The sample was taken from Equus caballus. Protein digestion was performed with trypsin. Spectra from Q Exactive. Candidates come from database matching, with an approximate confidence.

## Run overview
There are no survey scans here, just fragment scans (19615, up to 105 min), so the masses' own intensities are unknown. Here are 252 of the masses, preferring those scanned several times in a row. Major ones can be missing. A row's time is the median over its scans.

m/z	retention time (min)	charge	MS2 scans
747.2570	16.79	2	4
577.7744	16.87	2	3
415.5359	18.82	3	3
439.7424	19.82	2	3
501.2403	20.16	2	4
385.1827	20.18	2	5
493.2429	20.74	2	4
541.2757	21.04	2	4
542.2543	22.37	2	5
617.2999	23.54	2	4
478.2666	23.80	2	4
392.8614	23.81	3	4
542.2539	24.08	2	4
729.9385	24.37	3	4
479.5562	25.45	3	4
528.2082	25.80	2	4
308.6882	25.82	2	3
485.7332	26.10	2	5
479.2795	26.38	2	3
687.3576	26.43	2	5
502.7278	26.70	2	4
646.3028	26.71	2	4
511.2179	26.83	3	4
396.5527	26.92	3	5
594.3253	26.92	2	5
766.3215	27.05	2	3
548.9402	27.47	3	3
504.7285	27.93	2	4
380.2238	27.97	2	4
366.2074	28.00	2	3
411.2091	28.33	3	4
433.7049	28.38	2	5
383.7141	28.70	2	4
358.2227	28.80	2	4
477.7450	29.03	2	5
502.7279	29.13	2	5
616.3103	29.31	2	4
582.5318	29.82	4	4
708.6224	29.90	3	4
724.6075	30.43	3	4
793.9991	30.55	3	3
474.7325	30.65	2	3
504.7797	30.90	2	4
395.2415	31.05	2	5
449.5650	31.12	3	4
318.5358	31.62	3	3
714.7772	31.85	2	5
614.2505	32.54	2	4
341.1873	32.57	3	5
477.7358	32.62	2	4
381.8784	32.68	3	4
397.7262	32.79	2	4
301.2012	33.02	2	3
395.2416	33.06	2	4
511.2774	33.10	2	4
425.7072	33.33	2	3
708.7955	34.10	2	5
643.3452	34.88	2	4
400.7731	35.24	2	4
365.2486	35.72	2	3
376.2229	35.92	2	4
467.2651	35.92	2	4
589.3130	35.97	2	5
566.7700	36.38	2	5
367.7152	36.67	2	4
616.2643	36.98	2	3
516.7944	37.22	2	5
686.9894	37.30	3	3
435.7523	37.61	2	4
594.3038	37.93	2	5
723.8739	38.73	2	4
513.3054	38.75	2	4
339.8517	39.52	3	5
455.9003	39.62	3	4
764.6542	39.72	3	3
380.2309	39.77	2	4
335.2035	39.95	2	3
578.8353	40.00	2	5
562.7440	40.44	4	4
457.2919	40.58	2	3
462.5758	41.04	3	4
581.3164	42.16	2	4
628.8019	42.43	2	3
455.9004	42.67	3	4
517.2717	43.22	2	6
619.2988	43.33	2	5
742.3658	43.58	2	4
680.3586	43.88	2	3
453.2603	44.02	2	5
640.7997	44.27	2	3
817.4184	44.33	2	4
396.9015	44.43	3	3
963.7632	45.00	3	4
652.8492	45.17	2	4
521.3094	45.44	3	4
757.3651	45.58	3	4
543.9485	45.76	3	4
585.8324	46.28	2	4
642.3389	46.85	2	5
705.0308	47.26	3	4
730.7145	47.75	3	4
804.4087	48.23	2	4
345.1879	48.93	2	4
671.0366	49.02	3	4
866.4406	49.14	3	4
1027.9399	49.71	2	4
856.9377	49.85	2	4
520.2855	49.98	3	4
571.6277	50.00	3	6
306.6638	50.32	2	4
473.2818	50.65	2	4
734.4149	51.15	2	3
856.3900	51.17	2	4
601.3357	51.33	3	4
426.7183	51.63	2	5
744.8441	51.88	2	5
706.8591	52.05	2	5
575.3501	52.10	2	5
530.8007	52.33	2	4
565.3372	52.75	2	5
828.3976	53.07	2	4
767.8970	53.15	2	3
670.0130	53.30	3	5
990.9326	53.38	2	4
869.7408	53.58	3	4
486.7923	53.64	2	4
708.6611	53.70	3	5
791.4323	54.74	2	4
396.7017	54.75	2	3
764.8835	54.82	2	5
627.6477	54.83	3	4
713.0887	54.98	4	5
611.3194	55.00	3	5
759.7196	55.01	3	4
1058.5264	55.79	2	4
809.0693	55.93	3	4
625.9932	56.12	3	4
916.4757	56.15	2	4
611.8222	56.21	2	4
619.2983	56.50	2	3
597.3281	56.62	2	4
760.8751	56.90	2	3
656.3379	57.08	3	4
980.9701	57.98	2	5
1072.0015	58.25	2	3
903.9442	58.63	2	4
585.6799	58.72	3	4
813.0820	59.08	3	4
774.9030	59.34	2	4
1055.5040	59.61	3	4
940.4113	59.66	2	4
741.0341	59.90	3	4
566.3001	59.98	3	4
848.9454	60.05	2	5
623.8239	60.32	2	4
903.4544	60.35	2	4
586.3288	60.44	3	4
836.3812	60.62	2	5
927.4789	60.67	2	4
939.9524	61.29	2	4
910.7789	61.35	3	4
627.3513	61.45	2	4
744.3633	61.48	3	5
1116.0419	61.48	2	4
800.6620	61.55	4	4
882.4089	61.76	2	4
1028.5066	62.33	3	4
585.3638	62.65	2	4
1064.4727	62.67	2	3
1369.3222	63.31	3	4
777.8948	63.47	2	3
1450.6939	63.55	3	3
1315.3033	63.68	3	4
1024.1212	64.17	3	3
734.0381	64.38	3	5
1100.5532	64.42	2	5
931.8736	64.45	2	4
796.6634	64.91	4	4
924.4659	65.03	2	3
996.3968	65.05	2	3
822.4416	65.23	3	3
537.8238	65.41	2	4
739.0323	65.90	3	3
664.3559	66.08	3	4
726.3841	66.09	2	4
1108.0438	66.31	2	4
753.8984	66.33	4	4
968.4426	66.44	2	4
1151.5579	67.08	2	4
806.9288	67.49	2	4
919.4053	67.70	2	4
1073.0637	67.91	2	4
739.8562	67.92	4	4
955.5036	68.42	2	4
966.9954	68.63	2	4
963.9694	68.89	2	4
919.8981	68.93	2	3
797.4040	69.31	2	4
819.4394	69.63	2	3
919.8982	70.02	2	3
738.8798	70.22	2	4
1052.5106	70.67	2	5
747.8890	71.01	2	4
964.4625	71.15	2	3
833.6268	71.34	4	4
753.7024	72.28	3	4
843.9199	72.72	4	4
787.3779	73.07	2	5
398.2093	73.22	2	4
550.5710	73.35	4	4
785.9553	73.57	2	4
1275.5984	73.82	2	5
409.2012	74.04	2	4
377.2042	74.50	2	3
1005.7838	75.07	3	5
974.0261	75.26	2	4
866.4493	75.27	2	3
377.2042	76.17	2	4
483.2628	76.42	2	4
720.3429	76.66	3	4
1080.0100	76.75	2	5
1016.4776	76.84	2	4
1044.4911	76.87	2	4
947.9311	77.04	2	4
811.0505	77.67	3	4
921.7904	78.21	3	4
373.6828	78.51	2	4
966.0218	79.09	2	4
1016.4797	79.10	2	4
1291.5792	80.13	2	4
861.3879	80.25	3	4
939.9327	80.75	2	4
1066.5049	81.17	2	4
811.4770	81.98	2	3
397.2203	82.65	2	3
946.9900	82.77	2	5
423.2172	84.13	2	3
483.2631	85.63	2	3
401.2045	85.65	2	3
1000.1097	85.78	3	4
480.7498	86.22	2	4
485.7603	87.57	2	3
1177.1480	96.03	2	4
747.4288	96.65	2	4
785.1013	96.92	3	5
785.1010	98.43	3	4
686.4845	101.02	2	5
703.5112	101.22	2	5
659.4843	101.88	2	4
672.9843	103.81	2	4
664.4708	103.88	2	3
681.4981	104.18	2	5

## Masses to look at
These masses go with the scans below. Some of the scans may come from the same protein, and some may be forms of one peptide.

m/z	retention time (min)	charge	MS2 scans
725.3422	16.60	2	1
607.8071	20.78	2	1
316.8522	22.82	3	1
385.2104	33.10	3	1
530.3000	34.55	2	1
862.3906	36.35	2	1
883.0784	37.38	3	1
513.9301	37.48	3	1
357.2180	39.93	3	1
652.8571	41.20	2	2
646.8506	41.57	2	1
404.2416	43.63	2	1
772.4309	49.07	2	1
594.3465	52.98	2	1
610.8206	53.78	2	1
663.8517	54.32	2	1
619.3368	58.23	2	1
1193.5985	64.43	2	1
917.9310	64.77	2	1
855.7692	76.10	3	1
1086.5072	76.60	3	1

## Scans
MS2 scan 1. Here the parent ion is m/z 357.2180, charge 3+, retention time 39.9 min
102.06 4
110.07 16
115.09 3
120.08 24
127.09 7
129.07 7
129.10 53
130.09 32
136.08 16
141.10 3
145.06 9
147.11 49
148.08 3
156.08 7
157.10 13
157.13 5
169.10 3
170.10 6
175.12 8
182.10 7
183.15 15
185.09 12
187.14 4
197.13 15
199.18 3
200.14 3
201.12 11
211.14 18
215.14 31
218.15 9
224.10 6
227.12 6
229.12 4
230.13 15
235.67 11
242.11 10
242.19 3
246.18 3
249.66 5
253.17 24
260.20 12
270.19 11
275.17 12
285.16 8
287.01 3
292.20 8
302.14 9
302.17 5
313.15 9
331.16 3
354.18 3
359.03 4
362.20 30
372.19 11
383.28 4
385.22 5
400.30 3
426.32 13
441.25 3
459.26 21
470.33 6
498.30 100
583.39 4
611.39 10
Possible sequences: {"LRLDLPSGAK": 0.99}
Fragment ions:
  127.09 b2-17^2
  129.07 int. GA
  129.10 y1-18
  130.09 y1-17
  145.06 int. SG
  147.11 y1
  157.10 int. PS-28
  183.15 int. LP-28
  185.09 int. PS
  200.14 y2-18
  201.12 y2-17
  211.14 int. LP
  218.15 y2
  224.10 int. PSG-18
  229.12 int. LD
  230.13 y5^2
  242.11 int. PSG
  249.66 b4^2
  253.17 b2-17
  270.19 b2
  275.17 y3
  313.15 int. PSGA
  362.20 y4
  383.28 b3
  385.22 int. RLD
  441.25 y5-18
  459.26 y5
  498.30 b4
  583.39 a5
  611.39 b5

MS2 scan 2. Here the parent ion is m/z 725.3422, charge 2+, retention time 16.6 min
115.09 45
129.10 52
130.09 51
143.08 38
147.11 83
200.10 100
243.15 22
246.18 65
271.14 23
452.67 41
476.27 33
Possible sequences: {"AAGAAGDHHADTEVK": 0.90}
Fragment ions:
  115.09 a2
  129.10 y1-18
  130.09 y1-17
  143.08 b2
  147.11 y1
  200.10 b3
  243.15 a4
  246.18 y2
  271.14 b4
  476.27 y4

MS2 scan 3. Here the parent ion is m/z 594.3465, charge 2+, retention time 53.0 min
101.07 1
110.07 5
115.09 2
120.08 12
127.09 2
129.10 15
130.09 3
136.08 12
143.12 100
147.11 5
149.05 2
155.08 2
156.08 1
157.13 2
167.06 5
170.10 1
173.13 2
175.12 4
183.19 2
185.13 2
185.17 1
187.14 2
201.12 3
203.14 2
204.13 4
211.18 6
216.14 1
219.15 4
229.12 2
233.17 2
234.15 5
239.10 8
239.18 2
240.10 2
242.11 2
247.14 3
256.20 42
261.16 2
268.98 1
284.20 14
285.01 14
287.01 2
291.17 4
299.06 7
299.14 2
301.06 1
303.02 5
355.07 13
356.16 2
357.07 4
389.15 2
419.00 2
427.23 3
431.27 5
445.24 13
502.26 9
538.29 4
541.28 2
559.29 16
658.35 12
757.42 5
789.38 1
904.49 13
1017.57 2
Possible sequences: {"K[Acetyl]LFVREPEK": 0.70, "[Acetyl]-KLFVREPEK": 0.25}
Same sequence; the site is what is uncertain.
Fragment ions for the first candidate:
  120.08 Imm-F
  129.10 y1-18
  130.09 y1-17
  143.12 a1
  147.11 y1
  219.15 int. FV-28
  233.17 int. LF-28
  247.14 int. FV
  256.20 a2
  261.16 int. LF
  284.20 b2
  431.27 b3
  658.35 y5
  757.42 y6
  904.49 y7
  1017.57 y8

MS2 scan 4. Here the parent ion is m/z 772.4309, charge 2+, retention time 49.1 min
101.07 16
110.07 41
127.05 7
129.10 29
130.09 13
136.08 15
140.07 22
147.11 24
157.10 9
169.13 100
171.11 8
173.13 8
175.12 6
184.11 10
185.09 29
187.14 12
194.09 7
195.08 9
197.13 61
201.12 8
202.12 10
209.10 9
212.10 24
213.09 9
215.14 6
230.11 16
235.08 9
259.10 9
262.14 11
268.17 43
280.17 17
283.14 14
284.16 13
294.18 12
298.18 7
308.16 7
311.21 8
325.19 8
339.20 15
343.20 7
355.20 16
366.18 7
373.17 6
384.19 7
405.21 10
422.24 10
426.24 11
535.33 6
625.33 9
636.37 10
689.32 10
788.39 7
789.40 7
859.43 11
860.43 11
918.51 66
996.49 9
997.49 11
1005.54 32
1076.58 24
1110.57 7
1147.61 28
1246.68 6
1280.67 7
Possible sequences: {"LSPVAASPGQTLQFK": 0.99}
Fragment ions:
  101.07 Imm-Q
  129.10 y1-18
  130.09 y1-17
  147.11 y1
  173.13 a2
  201.12 b2
  268.17 int. PVA
  280.17 b3-18
  283.14 int. PGQ
  284.16 int. SPV
  294.18 y2
  298.18 b3
  339.20 int. PVAA
  355.20 int. SPVA
  384.19 int. PGQT
  405.21 y3-17
  422.24 y3
  426.24 int. PVAAS
  535.33 y4
  625.33 int. PGQTLQ
  636.37 y5
  918.51 y8
  1005.54 y9
  1076.58 y10
  1147.61 y11
  1246.68 y12
Probable co-eluting peptide: QTIGNSC[Carbamidomethyl]GTIGLIHAVANNQDK, charge 3, m/z 771.06; its peaks: b2 230.11, y2 262.14, b3 343.20, y6 689.32, y7 788.39, y8 859.43, y9 996.49

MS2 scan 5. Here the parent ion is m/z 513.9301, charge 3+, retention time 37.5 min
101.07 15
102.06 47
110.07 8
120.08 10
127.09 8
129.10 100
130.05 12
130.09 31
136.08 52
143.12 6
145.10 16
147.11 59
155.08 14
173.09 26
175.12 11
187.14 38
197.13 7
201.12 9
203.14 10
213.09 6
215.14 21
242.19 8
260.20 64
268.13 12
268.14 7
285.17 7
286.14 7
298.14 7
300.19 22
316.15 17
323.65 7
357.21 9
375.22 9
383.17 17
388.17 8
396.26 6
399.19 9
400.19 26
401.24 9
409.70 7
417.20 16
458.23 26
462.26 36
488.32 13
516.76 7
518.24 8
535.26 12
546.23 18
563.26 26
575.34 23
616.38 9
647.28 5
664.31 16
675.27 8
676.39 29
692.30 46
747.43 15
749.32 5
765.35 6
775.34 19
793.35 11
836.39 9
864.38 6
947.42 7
Possible sequences: {"QRDYETATLSDIK": 0.99}
Fragment ions:
  101.07 a1
  102.06 Imm-E
  129.10 y1-18
  130.09 y1-17
  136.08 Imm-Y
  145.10 int. TA-28
  147.11 y1
  155.08 int. TA-18
  173.09 int. TA
  187.14 int. TL-28
  197.13 int. TL-18
  201.12 int. LS
  215.14 int. TL
  242.19 y2-18
  260.20 y2
  268.14 b2-17
  285.17 b2
  298.14 int. LSD-18
  316.15 int. LSD
  357.21 y3-18
  375.22 y3
  383.17 b3-17
  388.17 b6-18^2
  400.19 b3
  417.20 int. TLSD
  462.26 y4
  535.26 a4
  546.23 b4-17
  563.26 b4
  575.34 y5
  664.31 a5
  675.27 b5-17
  676.39 y6
  692.30 b5
  747.43 y7
  765.35 a6
  775.34 b6-18
  793.35 b6
  836.39 a7
  864.38 b7
  947.42 b8-18

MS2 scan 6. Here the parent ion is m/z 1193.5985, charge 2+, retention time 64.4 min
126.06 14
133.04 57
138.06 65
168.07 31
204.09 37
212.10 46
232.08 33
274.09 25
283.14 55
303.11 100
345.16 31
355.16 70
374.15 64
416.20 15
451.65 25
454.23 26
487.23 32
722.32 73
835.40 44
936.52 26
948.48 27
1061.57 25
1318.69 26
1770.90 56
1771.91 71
Possible sequences: {"AAC[Carbamidomethyl]ALEPEQVQQLLLSC[Carbamidomethyl]QEAK": 0.90}
Fragment ions:
  133.04 Imm-C(cam)
  303.11 b3
  345.16 int. C[Carbamidomethyl]AL
  355.16 int. PEQ
  374.15 b4
  416.20 int. AC[Carbamidomethyl]AL
  454.23 int. PEQV
  487.23 b5
  722.32 y6
  835.40 y7
  948.48 y8
  1061.57 y9
  1770.90 y15
  1771.91 y15 13C

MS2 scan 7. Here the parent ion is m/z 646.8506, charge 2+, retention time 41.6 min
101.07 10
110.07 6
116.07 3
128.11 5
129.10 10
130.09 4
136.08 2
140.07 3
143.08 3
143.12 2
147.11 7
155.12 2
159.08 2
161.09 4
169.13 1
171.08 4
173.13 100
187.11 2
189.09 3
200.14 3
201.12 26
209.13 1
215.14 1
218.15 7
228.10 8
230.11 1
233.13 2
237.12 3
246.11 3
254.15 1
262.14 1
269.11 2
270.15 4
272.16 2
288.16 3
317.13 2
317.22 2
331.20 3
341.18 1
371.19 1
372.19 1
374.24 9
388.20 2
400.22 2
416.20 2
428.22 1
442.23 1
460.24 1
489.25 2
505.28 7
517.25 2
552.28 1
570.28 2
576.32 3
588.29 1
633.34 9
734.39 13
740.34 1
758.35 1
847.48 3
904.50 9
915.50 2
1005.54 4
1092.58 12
Possible sequences: {"TVSTGLTGAMGVAK": 0.99}
Fragment ions:
  129.10 y1-18
  130.09 y1-17
  147.11 y1
  159.08 int. TG
  161.09 int. ST-28
  171.08 int. ST-18
  173.13 a2
  187.11 int. VS
  189.09 int. ST
  200.14 y2-18
  201.12 b2
  215.14 int. LT
  218.15 y2
  228.10 int. STG-18
  230.11 int. TGA
  246.11 int. STG
  254.15 int. TGL-18
  270.15 b3-18
  272.16 int. TGL
  288.16 b3
  317.13 int. GAMG
  317.22 y3
  371.19 b4-18
  374.24 y4
  428.22 b5-18
  505.28 y5
  576.32 y6
  633.34 y7
  734.39 y8
  847.48 y9
  904.50 y10
  1005.54 y11
  1092.58 y12

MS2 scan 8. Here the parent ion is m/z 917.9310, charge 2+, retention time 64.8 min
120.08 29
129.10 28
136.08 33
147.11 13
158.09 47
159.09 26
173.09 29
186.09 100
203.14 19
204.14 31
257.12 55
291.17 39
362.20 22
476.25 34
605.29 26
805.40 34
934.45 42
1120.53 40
Possible sequences: {"NAATEDLWESLENASGK": 0.99}
Fragment ions:
  129.10 y1-18
  147.11 y1
  158.09 a2
  159.09 Imm-W
  173.09 int. AT
  186.09 b2
  204.14 y2
  257.12 b3
  291.17 y3
  362.20 y4
  476.25 y5
  605.29 y6
  805.40 y8
  934.45 y9
  1120.53 y10

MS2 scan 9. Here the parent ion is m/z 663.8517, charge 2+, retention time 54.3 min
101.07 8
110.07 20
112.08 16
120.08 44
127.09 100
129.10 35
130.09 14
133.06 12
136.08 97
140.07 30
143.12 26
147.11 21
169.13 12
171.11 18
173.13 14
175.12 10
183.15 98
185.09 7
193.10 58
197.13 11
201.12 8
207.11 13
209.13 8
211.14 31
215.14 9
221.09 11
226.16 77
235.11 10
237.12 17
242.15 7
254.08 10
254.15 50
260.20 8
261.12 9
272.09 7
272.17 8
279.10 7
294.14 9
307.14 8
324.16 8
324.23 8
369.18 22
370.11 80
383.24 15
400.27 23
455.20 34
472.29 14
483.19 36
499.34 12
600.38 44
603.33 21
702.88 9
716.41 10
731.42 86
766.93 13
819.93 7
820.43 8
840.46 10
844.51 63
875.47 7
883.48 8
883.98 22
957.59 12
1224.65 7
Possible sequences: {"C[Pyro-carbamidomethyl]EPIIMTVPRK": 0.70, "something else": 0.30}
Fragment ions:
  129.10 y1-18
  130.09 y1-17
  147.11 y1
  324.23 int. PII
  370.11 b3
  383.24 y3-17
  400.27 y3
  455.20 a4
  483.19 b4
  499.34 y4
  600.38 y5
  731.42 y6
  844.51 y7
  957.59 y8

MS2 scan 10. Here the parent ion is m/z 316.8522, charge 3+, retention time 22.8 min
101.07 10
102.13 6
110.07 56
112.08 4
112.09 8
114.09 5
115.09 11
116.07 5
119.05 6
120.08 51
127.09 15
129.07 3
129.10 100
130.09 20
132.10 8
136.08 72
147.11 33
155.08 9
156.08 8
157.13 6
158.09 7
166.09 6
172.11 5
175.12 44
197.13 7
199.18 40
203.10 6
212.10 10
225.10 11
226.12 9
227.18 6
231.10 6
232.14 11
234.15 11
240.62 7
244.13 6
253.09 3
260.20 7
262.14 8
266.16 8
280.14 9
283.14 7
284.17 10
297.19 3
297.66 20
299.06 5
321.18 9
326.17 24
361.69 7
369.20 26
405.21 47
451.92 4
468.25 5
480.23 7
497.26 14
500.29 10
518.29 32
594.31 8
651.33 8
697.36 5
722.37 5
Possible sequences: {"LLAGPQHGR": 0.99}
Fragment ions:
  101.07 Imm-Q
  110.07 Imm-H
  112.09 Imm-R-17
  158.09 y1-17
  175.12 y1
  199.18 a2
  226.12 int. AGP
  227.18 b2
  232.14 y2
  240.62 y4-17^2
  283.14 int. GPQ
  297.66 y5^2
  326.17 y6^2
  361.69 y7^2
  369.20 y3
  480.23 y4-17
  497.26 y4
  594.31 y5
  651.33 y6
  722.37 y7

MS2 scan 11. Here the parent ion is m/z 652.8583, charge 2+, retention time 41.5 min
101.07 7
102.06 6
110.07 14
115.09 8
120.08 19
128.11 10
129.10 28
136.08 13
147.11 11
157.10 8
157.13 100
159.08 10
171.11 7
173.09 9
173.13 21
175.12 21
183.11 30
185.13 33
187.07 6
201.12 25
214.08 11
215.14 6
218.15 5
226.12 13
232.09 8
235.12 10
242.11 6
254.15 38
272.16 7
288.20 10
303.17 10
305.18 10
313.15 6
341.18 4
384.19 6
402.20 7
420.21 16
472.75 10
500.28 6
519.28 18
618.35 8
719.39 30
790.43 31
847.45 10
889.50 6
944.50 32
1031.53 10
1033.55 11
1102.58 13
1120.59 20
Possible sequences: {"AISSGVATVVDSAK": 0.99}
Fragment ions:
  129.10 y1-18
  147.11 y1
  157.10 int. GV
  157.13 a2
  159.08 int. SA
  171.11 int. VA
  173.09 int. AT
  185.13 b2
  201.12 y2-17
  214.08 int. SSG-18
  218.15 y2
  232.09 int. SSG
  254.15 b3-18
  272.16 b3
  305.18 y3
  341.18 b4-18
  402.20 y4-18
  420.21 y4
  519.28 y5
  618.35 y6
  719.39 y7
  790.43 y8
  889.50 y9
  1033.55 y11
  1102.58 y12-18
  1120.59 y12

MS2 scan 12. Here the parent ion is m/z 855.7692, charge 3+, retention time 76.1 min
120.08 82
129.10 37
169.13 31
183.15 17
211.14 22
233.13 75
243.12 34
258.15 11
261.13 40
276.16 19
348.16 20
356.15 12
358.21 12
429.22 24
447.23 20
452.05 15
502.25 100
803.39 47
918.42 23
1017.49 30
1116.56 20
Possible sequences: {"M[Oxidation]ISVLPLFTSENTVVDGPFPEEK": 0.90}
Fragment ions:
  120.08 Imm-F
  129.10 y1-18
  183.15 int. LP-28
  211.14 int. LP
  233.13 a2
  243.12 b2-18
  258.15 y2-18
  261.13 b2
  276.16 y2
  348.16 b3
  356.15 int. PEE
  358.21 int. PLF
  429.22 b4-18
  447.23 b4
  502.25 y4
  803.39 y7
  918.42 y8
  1017.49 y9
  1116.56 y10

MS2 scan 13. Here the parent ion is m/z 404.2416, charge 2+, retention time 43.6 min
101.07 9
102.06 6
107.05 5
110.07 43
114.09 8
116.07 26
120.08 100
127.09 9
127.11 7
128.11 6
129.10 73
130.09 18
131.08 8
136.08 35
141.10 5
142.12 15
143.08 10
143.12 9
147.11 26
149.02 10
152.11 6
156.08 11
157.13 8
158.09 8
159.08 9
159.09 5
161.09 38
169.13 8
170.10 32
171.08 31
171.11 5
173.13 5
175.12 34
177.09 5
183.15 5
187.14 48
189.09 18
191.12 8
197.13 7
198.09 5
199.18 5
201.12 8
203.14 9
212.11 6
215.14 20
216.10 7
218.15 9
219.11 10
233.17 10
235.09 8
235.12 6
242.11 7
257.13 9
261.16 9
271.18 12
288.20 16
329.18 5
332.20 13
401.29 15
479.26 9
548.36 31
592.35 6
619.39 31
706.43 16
Possible sequences: {"TSAFLLR": 0.99}
Fragment ions:
  120.08 Imm-F
  158.09 y1-17
  161.09 a2
  171.08 b2-18
  175.12 y1
  189.09 b2
  242.11 b3-18
  271.18 y2-17
  288.20 y2
  332.20 int. AFL
  401.29 y3
  548.36 y4
  619.39 y5
  706.43 y6

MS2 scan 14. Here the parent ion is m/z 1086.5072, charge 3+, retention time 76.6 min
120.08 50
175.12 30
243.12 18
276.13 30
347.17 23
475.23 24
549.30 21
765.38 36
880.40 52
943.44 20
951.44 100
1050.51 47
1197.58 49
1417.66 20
Possible sequences: {"AGFAQPSGLSVASEDPWSC[Carbamidomethyl]LFVADSESSTVR": 0.90}
Fragment ions:
  120.08 Imm-F
  175.12 y1
  276.13 b3
  347.17 b4
  475.23 b5
  549.30 y5
  765.38 y7
  880.40 y8
  951.44 y9
  1050.51 y10
  1197.58 y11
  1417.66 b15

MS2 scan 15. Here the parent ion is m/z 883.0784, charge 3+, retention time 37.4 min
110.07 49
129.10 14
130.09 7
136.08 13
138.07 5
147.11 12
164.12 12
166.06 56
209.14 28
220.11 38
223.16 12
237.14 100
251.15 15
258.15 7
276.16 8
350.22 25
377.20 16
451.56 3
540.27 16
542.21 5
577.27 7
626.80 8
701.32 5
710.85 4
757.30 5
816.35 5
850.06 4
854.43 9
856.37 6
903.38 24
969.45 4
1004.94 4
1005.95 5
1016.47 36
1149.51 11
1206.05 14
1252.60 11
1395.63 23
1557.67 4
Possible sequences: {"VHLSDSERNVDPAEEDTNVYTEK": 0.99}
Fragment ions:
  110.07 Imm-H
  129.10 y1-18
  130.09 y1-17
  136.08 Imm-Y
  147.11 y1
  209.14 a2
  223.16 int. HL-28
  237.14 b2
  251.15 int. HL
  258.15 y2-18
  276.16 y2
  350.22 b3
  377.20 y3
  540.27 y4
  542.21 int. PAEED
  626.80 b11^2
  710.85 b13^2
  850.06 y22^3
  854.43 y7
  969.45 y8
  1004.94 b18^2
  1149.51 y20^2
  1206.05 y21^2
  1252.60 b11
  1395.63 y12

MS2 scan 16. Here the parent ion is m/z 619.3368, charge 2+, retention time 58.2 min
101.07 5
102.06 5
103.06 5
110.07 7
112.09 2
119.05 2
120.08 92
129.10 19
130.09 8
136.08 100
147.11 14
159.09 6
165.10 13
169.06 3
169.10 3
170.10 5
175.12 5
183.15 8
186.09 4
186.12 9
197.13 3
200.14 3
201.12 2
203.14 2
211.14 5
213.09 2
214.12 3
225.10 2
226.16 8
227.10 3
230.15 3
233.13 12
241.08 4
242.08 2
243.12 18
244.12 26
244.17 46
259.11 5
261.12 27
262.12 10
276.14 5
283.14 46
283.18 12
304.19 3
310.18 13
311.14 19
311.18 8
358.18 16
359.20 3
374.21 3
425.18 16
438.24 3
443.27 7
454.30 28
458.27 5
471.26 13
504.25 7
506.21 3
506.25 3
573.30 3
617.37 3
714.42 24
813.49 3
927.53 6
Possible sequences: {"YFNVPYPLPK": 0.99}
Fragment ions:
  120.08 Imm-F
  129.10 y1-18
  130.09 y1-17
  136.08 Imm-Y
  147.11 y1
  183.15 int. PL-28
  186.12 int. NV-28
  197.13 int. VP
  211.14 int. PL
  214.12 int. NV
  226.16 y2-18
  233.13 int. PY-28
  244.17 y2
  261.12 int. PY
  262.12 int. FN
  283.14 a2
  311.14 b2
  358.18 int. PYP
  374.21 int. YPL
  425.18 b3
  454.30 y4
  471.26 int. PYPL
  617.37 y5
  714.42 y6
  813.49 y7
  927.53 y8

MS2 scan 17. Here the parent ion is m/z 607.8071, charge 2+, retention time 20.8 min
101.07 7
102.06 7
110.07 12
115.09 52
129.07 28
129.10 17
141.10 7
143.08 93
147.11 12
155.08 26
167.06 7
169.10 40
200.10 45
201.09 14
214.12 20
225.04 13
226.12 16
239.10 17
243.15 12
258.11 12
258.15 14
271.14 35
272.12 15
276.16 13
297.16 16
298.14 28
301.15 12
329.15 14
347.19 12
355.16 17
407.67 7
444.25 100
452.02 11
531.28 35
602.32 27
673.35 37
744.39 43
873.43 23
Possible sequences: {"AAAGAEAAASPAEK": 0.99}
Fragment ions:
  101.07 int. AG-28
  102.06 Imm-E
  115.09 a2
  129.07 int. AG
  129.10 y1-18
  141.10 int. PA-28
  143.08 b2
  147.11 y1
  169.10 int. PA
  200.10 int. AAG
  201.09 int. AE
  214.12 b3
  243.15 a4
  258.11 int. GAE
  258.15 y2-18
  271.14 b4
  272.12 int. AEA
  276.16 y2
  298.14 int. PAE
  301.15 int. AAAS
  329.15 int. AGAE
  347.19 y3
  444.25 y4
  531.28 y5
  602.32 y6
  673.35 y7
  744.39 y8
  873.43 y9

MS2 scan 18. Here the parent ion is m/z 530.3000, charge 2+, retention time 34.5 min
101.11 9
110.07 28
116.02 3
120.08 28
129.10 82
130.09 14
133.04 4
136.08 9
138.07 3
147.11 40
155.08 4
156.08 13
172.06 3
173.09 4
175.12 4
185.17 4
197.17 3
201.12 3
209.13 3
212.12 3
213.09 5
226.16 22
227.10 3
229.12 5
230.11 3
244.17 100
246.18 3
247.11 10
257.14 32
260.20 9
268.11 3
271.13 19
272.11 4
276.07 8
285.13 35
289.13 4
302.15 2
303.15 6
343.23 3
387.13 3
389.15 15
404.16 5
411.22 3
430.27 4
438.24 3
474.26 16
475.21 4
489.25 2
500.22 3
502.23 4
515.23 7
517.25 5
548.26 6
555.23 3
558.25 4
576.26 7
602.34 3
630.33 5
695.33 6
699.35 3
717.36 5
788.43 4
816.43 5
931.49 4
Possible sequences: {"KC[Carbamidomethyl]DLISVPK": 0.99}
Fragment ions:
  101.11 a1
  129.10 y1-18
  130.09 y1-17
  133.04 Imm-C(cam)
  147.11 y1
  226.16 y2-18
  244.17 y2
  272.11 b2-17
  289.13 b2
  343.23 y3
  387.13 b3-17
  389.15 int. C[Carbamidomethyl]DL
  404.16 b3
  430.27 y4
  489.25 a4
  500.22 b4-17
  502.23 int. C[Carbamidomethyl]DLI
  517.25 b4
  602.34 a5
  630.33 b5
  699.35 b6-18
  717.36 b6
  788.43 a7
  816.43 b7
  931.49 y8

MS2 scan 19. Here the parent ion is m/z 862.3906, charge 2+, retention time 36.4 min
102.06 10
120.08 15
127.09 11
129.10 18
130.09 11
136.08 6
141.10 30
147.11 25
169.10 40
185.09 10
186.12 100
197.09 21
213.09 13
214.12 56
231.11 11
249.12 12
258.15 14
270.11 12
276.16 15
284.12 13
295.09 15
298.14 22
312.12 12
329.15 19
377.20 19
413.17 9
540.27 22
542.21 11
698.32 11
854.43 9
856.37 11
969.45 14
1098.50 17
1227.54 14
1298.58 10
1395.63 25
Relative to scan 15, this peptide measures about 923.45 Da lighter. Recurring here: that scan's y1, y2, y3, y4, y7, y8 and y12. Shifted by that mass: scan 15's b11 to 329.15 (b3 here).
Possible sequences: {"NVDPAEEDTNVYTEK": 0.99}
Fragment ions:
  102.06 Imm-E
  129.10 y1-18
  130.09 y1-17
  136.08 Imm-Y
  141.10 int. PA-28
  147.11 y1
  169.10 int. PA
  185.09 int. DP-28
  186.12 a2
  197.09 b2-17
  213.09 int. DP
  214.12 b2
  258.15 y2-18
  276.16 y2
  284.12 int. DPA
  298.14 int. PAE
  312.12 b3-17
  329.15 b3
  377.20 y3
  413.17 int. DPAE
  540.27 y4
  542.21 int. PAEED
  698.32 y12^2
  854.43 y7
  969.45 y8
  1098.50 y9
  1227.54 y10
  1298.58 y11
  1395.63 y12

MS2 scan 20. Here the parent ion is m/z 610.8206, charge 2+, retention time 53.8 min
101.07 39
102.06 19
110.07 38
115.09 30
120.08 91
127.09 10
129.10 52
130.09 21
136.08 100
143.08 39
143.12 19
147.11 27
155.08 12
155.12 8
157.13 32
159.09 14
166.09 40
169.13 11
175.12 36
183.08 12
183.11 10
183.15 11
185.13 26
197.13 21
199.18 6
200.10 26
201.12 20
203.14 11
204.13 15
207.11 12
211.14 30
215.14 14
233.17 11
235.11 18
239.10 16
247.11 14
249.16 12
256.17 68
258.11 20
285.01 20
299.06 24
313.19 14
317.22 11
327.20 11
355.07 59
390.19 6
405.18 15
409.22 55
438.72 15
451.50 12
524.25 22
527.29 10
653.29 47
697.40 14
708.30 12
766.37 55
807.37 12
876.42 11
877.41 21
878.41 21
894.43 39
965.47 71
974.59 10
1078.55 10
Possible sequences: {"AALAQLEDSFR": 0.99}
Fragment ions:
  101.07 Imm-Q
  102.06 Imm-E
  115.09 a2
  120.08 Imm-F
  143.08 b2
  175.12 y1
  256.17 b3
  313.19 int. LAQ
  327.20 b4
  409.22 y3
  438.72 y7-18^2
  524.25 y4
  653.29 y5
  766.37 y6
  876.42 y7-18
  877.41 y7-17
  894.43 y7
  965.47 y8
  1078.55 y9

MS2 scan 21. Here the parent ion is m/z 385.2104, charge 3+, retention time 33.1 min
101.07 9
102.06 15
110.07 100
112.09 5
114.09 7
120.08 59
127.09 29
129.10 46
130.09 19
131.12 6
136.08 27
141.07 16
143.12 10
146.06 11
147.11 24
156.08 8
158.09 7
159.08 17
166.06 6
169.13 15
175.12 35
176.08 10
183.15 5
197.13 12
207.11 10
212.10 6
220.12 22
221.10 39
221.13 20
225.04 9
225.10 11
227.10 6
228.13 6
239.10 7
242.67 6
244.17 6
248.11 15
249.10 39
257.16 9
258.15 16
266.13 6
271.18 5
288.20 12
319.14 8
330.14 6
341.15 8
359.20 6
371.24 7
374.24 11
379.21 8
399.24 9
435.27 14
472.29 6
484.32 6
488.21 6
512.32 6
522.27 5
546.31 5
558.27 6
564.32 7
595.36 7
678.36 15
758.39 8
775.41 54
Possible sequences: {"LQHPNEFIR": 0.99}
Fragment ions:
  101.07 Imm-Q
  102.06 Imm-E
  110.07 Imm-H
  112.09 Imm-R-17
  120.08 Imm-F
  158.09 y1-17
  175.12 y1
  271.18 y2-17
  288.20 y2
  341.15 int. PNE
  379.21 b3
  435.27 y3
  488.21 int. PNEF
  546.31 y4-18
  564.32 y4
  678.36 y5
  758.39 y6-17
  775.41 y6

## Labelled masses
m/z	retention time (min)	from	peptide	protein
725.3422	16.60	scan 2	AAGAAGDHHADTEVK	FKBP4
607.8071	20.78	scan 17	AAAGAEAAASPAEK	MARCKS
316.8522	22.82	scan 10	LLAGPQHGR	CSPG4
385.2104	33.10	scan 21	LQHPNEFIR	COPB1
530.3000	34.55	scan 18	KC[Carbamidomethyl]DLISVPK	CORO1C
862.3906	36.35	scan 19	NVDPAEEDTNVYTEK	SDC2
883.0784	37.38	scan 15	VHLSDSERNVDPAEEDTNVYTEK	SDC2
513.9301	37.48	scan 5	QRDYETATLSDIK	ACTN4
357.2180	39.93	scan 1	LRLDLPSGAK	NHLRC2
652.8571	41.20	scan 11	AISSGVATVVDSAK	PLIN4
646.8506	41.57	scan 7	TVSTGLTGAMGVAK	PLIN4
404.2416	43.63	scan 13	TSAFLLR	BLVRB
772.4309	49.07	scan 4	LSPVAASPGQTLQFK	NHLRC2
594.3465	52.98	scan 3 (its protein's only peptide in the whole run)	K[Acetyl]LFVREPEK (site uncertain)	PRKCQ (rests on one peptide)
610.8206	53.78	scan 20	AALAQLEDSFR	PLIN4
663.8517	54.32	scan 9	C[Pyro-carbamidomethyl]EPIIMTVPRK (uncertain)	CORO1C, if the peptide is right
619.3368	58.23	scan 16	YFNVPYPLPK	NPEPPS
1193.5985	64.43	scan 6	AAC[Carbamidomethyl]ALEPEQVQQLLLSC[Carbamidomethyl]QEAK	Cytidine deaminase (A0A9L0TJZ7)
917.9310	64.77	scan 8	NAATEDLWESLENASGK	NPEPPS
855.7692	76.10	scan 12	M[Oxidation]ISVLPLFTSENTVVDGPFPEEK	NHLRC2
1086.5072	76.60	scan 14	AGFAQPSGLSVASEDPWSC[Carbamidomethyl]LFVADSESSTVR	NHLRC2

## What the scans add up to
- Scans 1, 4, 12 and 14: 4 peptides of NHL repeat-containing protein 2 (NHLRC2, A0A9L0QZZ4). These scans cover residues 407-437, 565-587 and 603-627 of its 678 residues.
- Scans 7, 11 and 20: 3 peptides of Perilipin-4 (PLIN4, A0A3Q2LFC7). These scans cover residues 104-117, 236-249 and 1255-1265 of its 1405 residues.
- Scans 8 and 16: 2 peptides of Aminopeptidase (NPEPPS, A0A5F5PJE0). These scans cover residues 337-346 and 514-530 of its 961 residues.
- Scans 15 and 19: 2 peptides of Syndecan (SDC2, A0A9L0SMB2). These scans cover residues 153-175 of its 242 residues.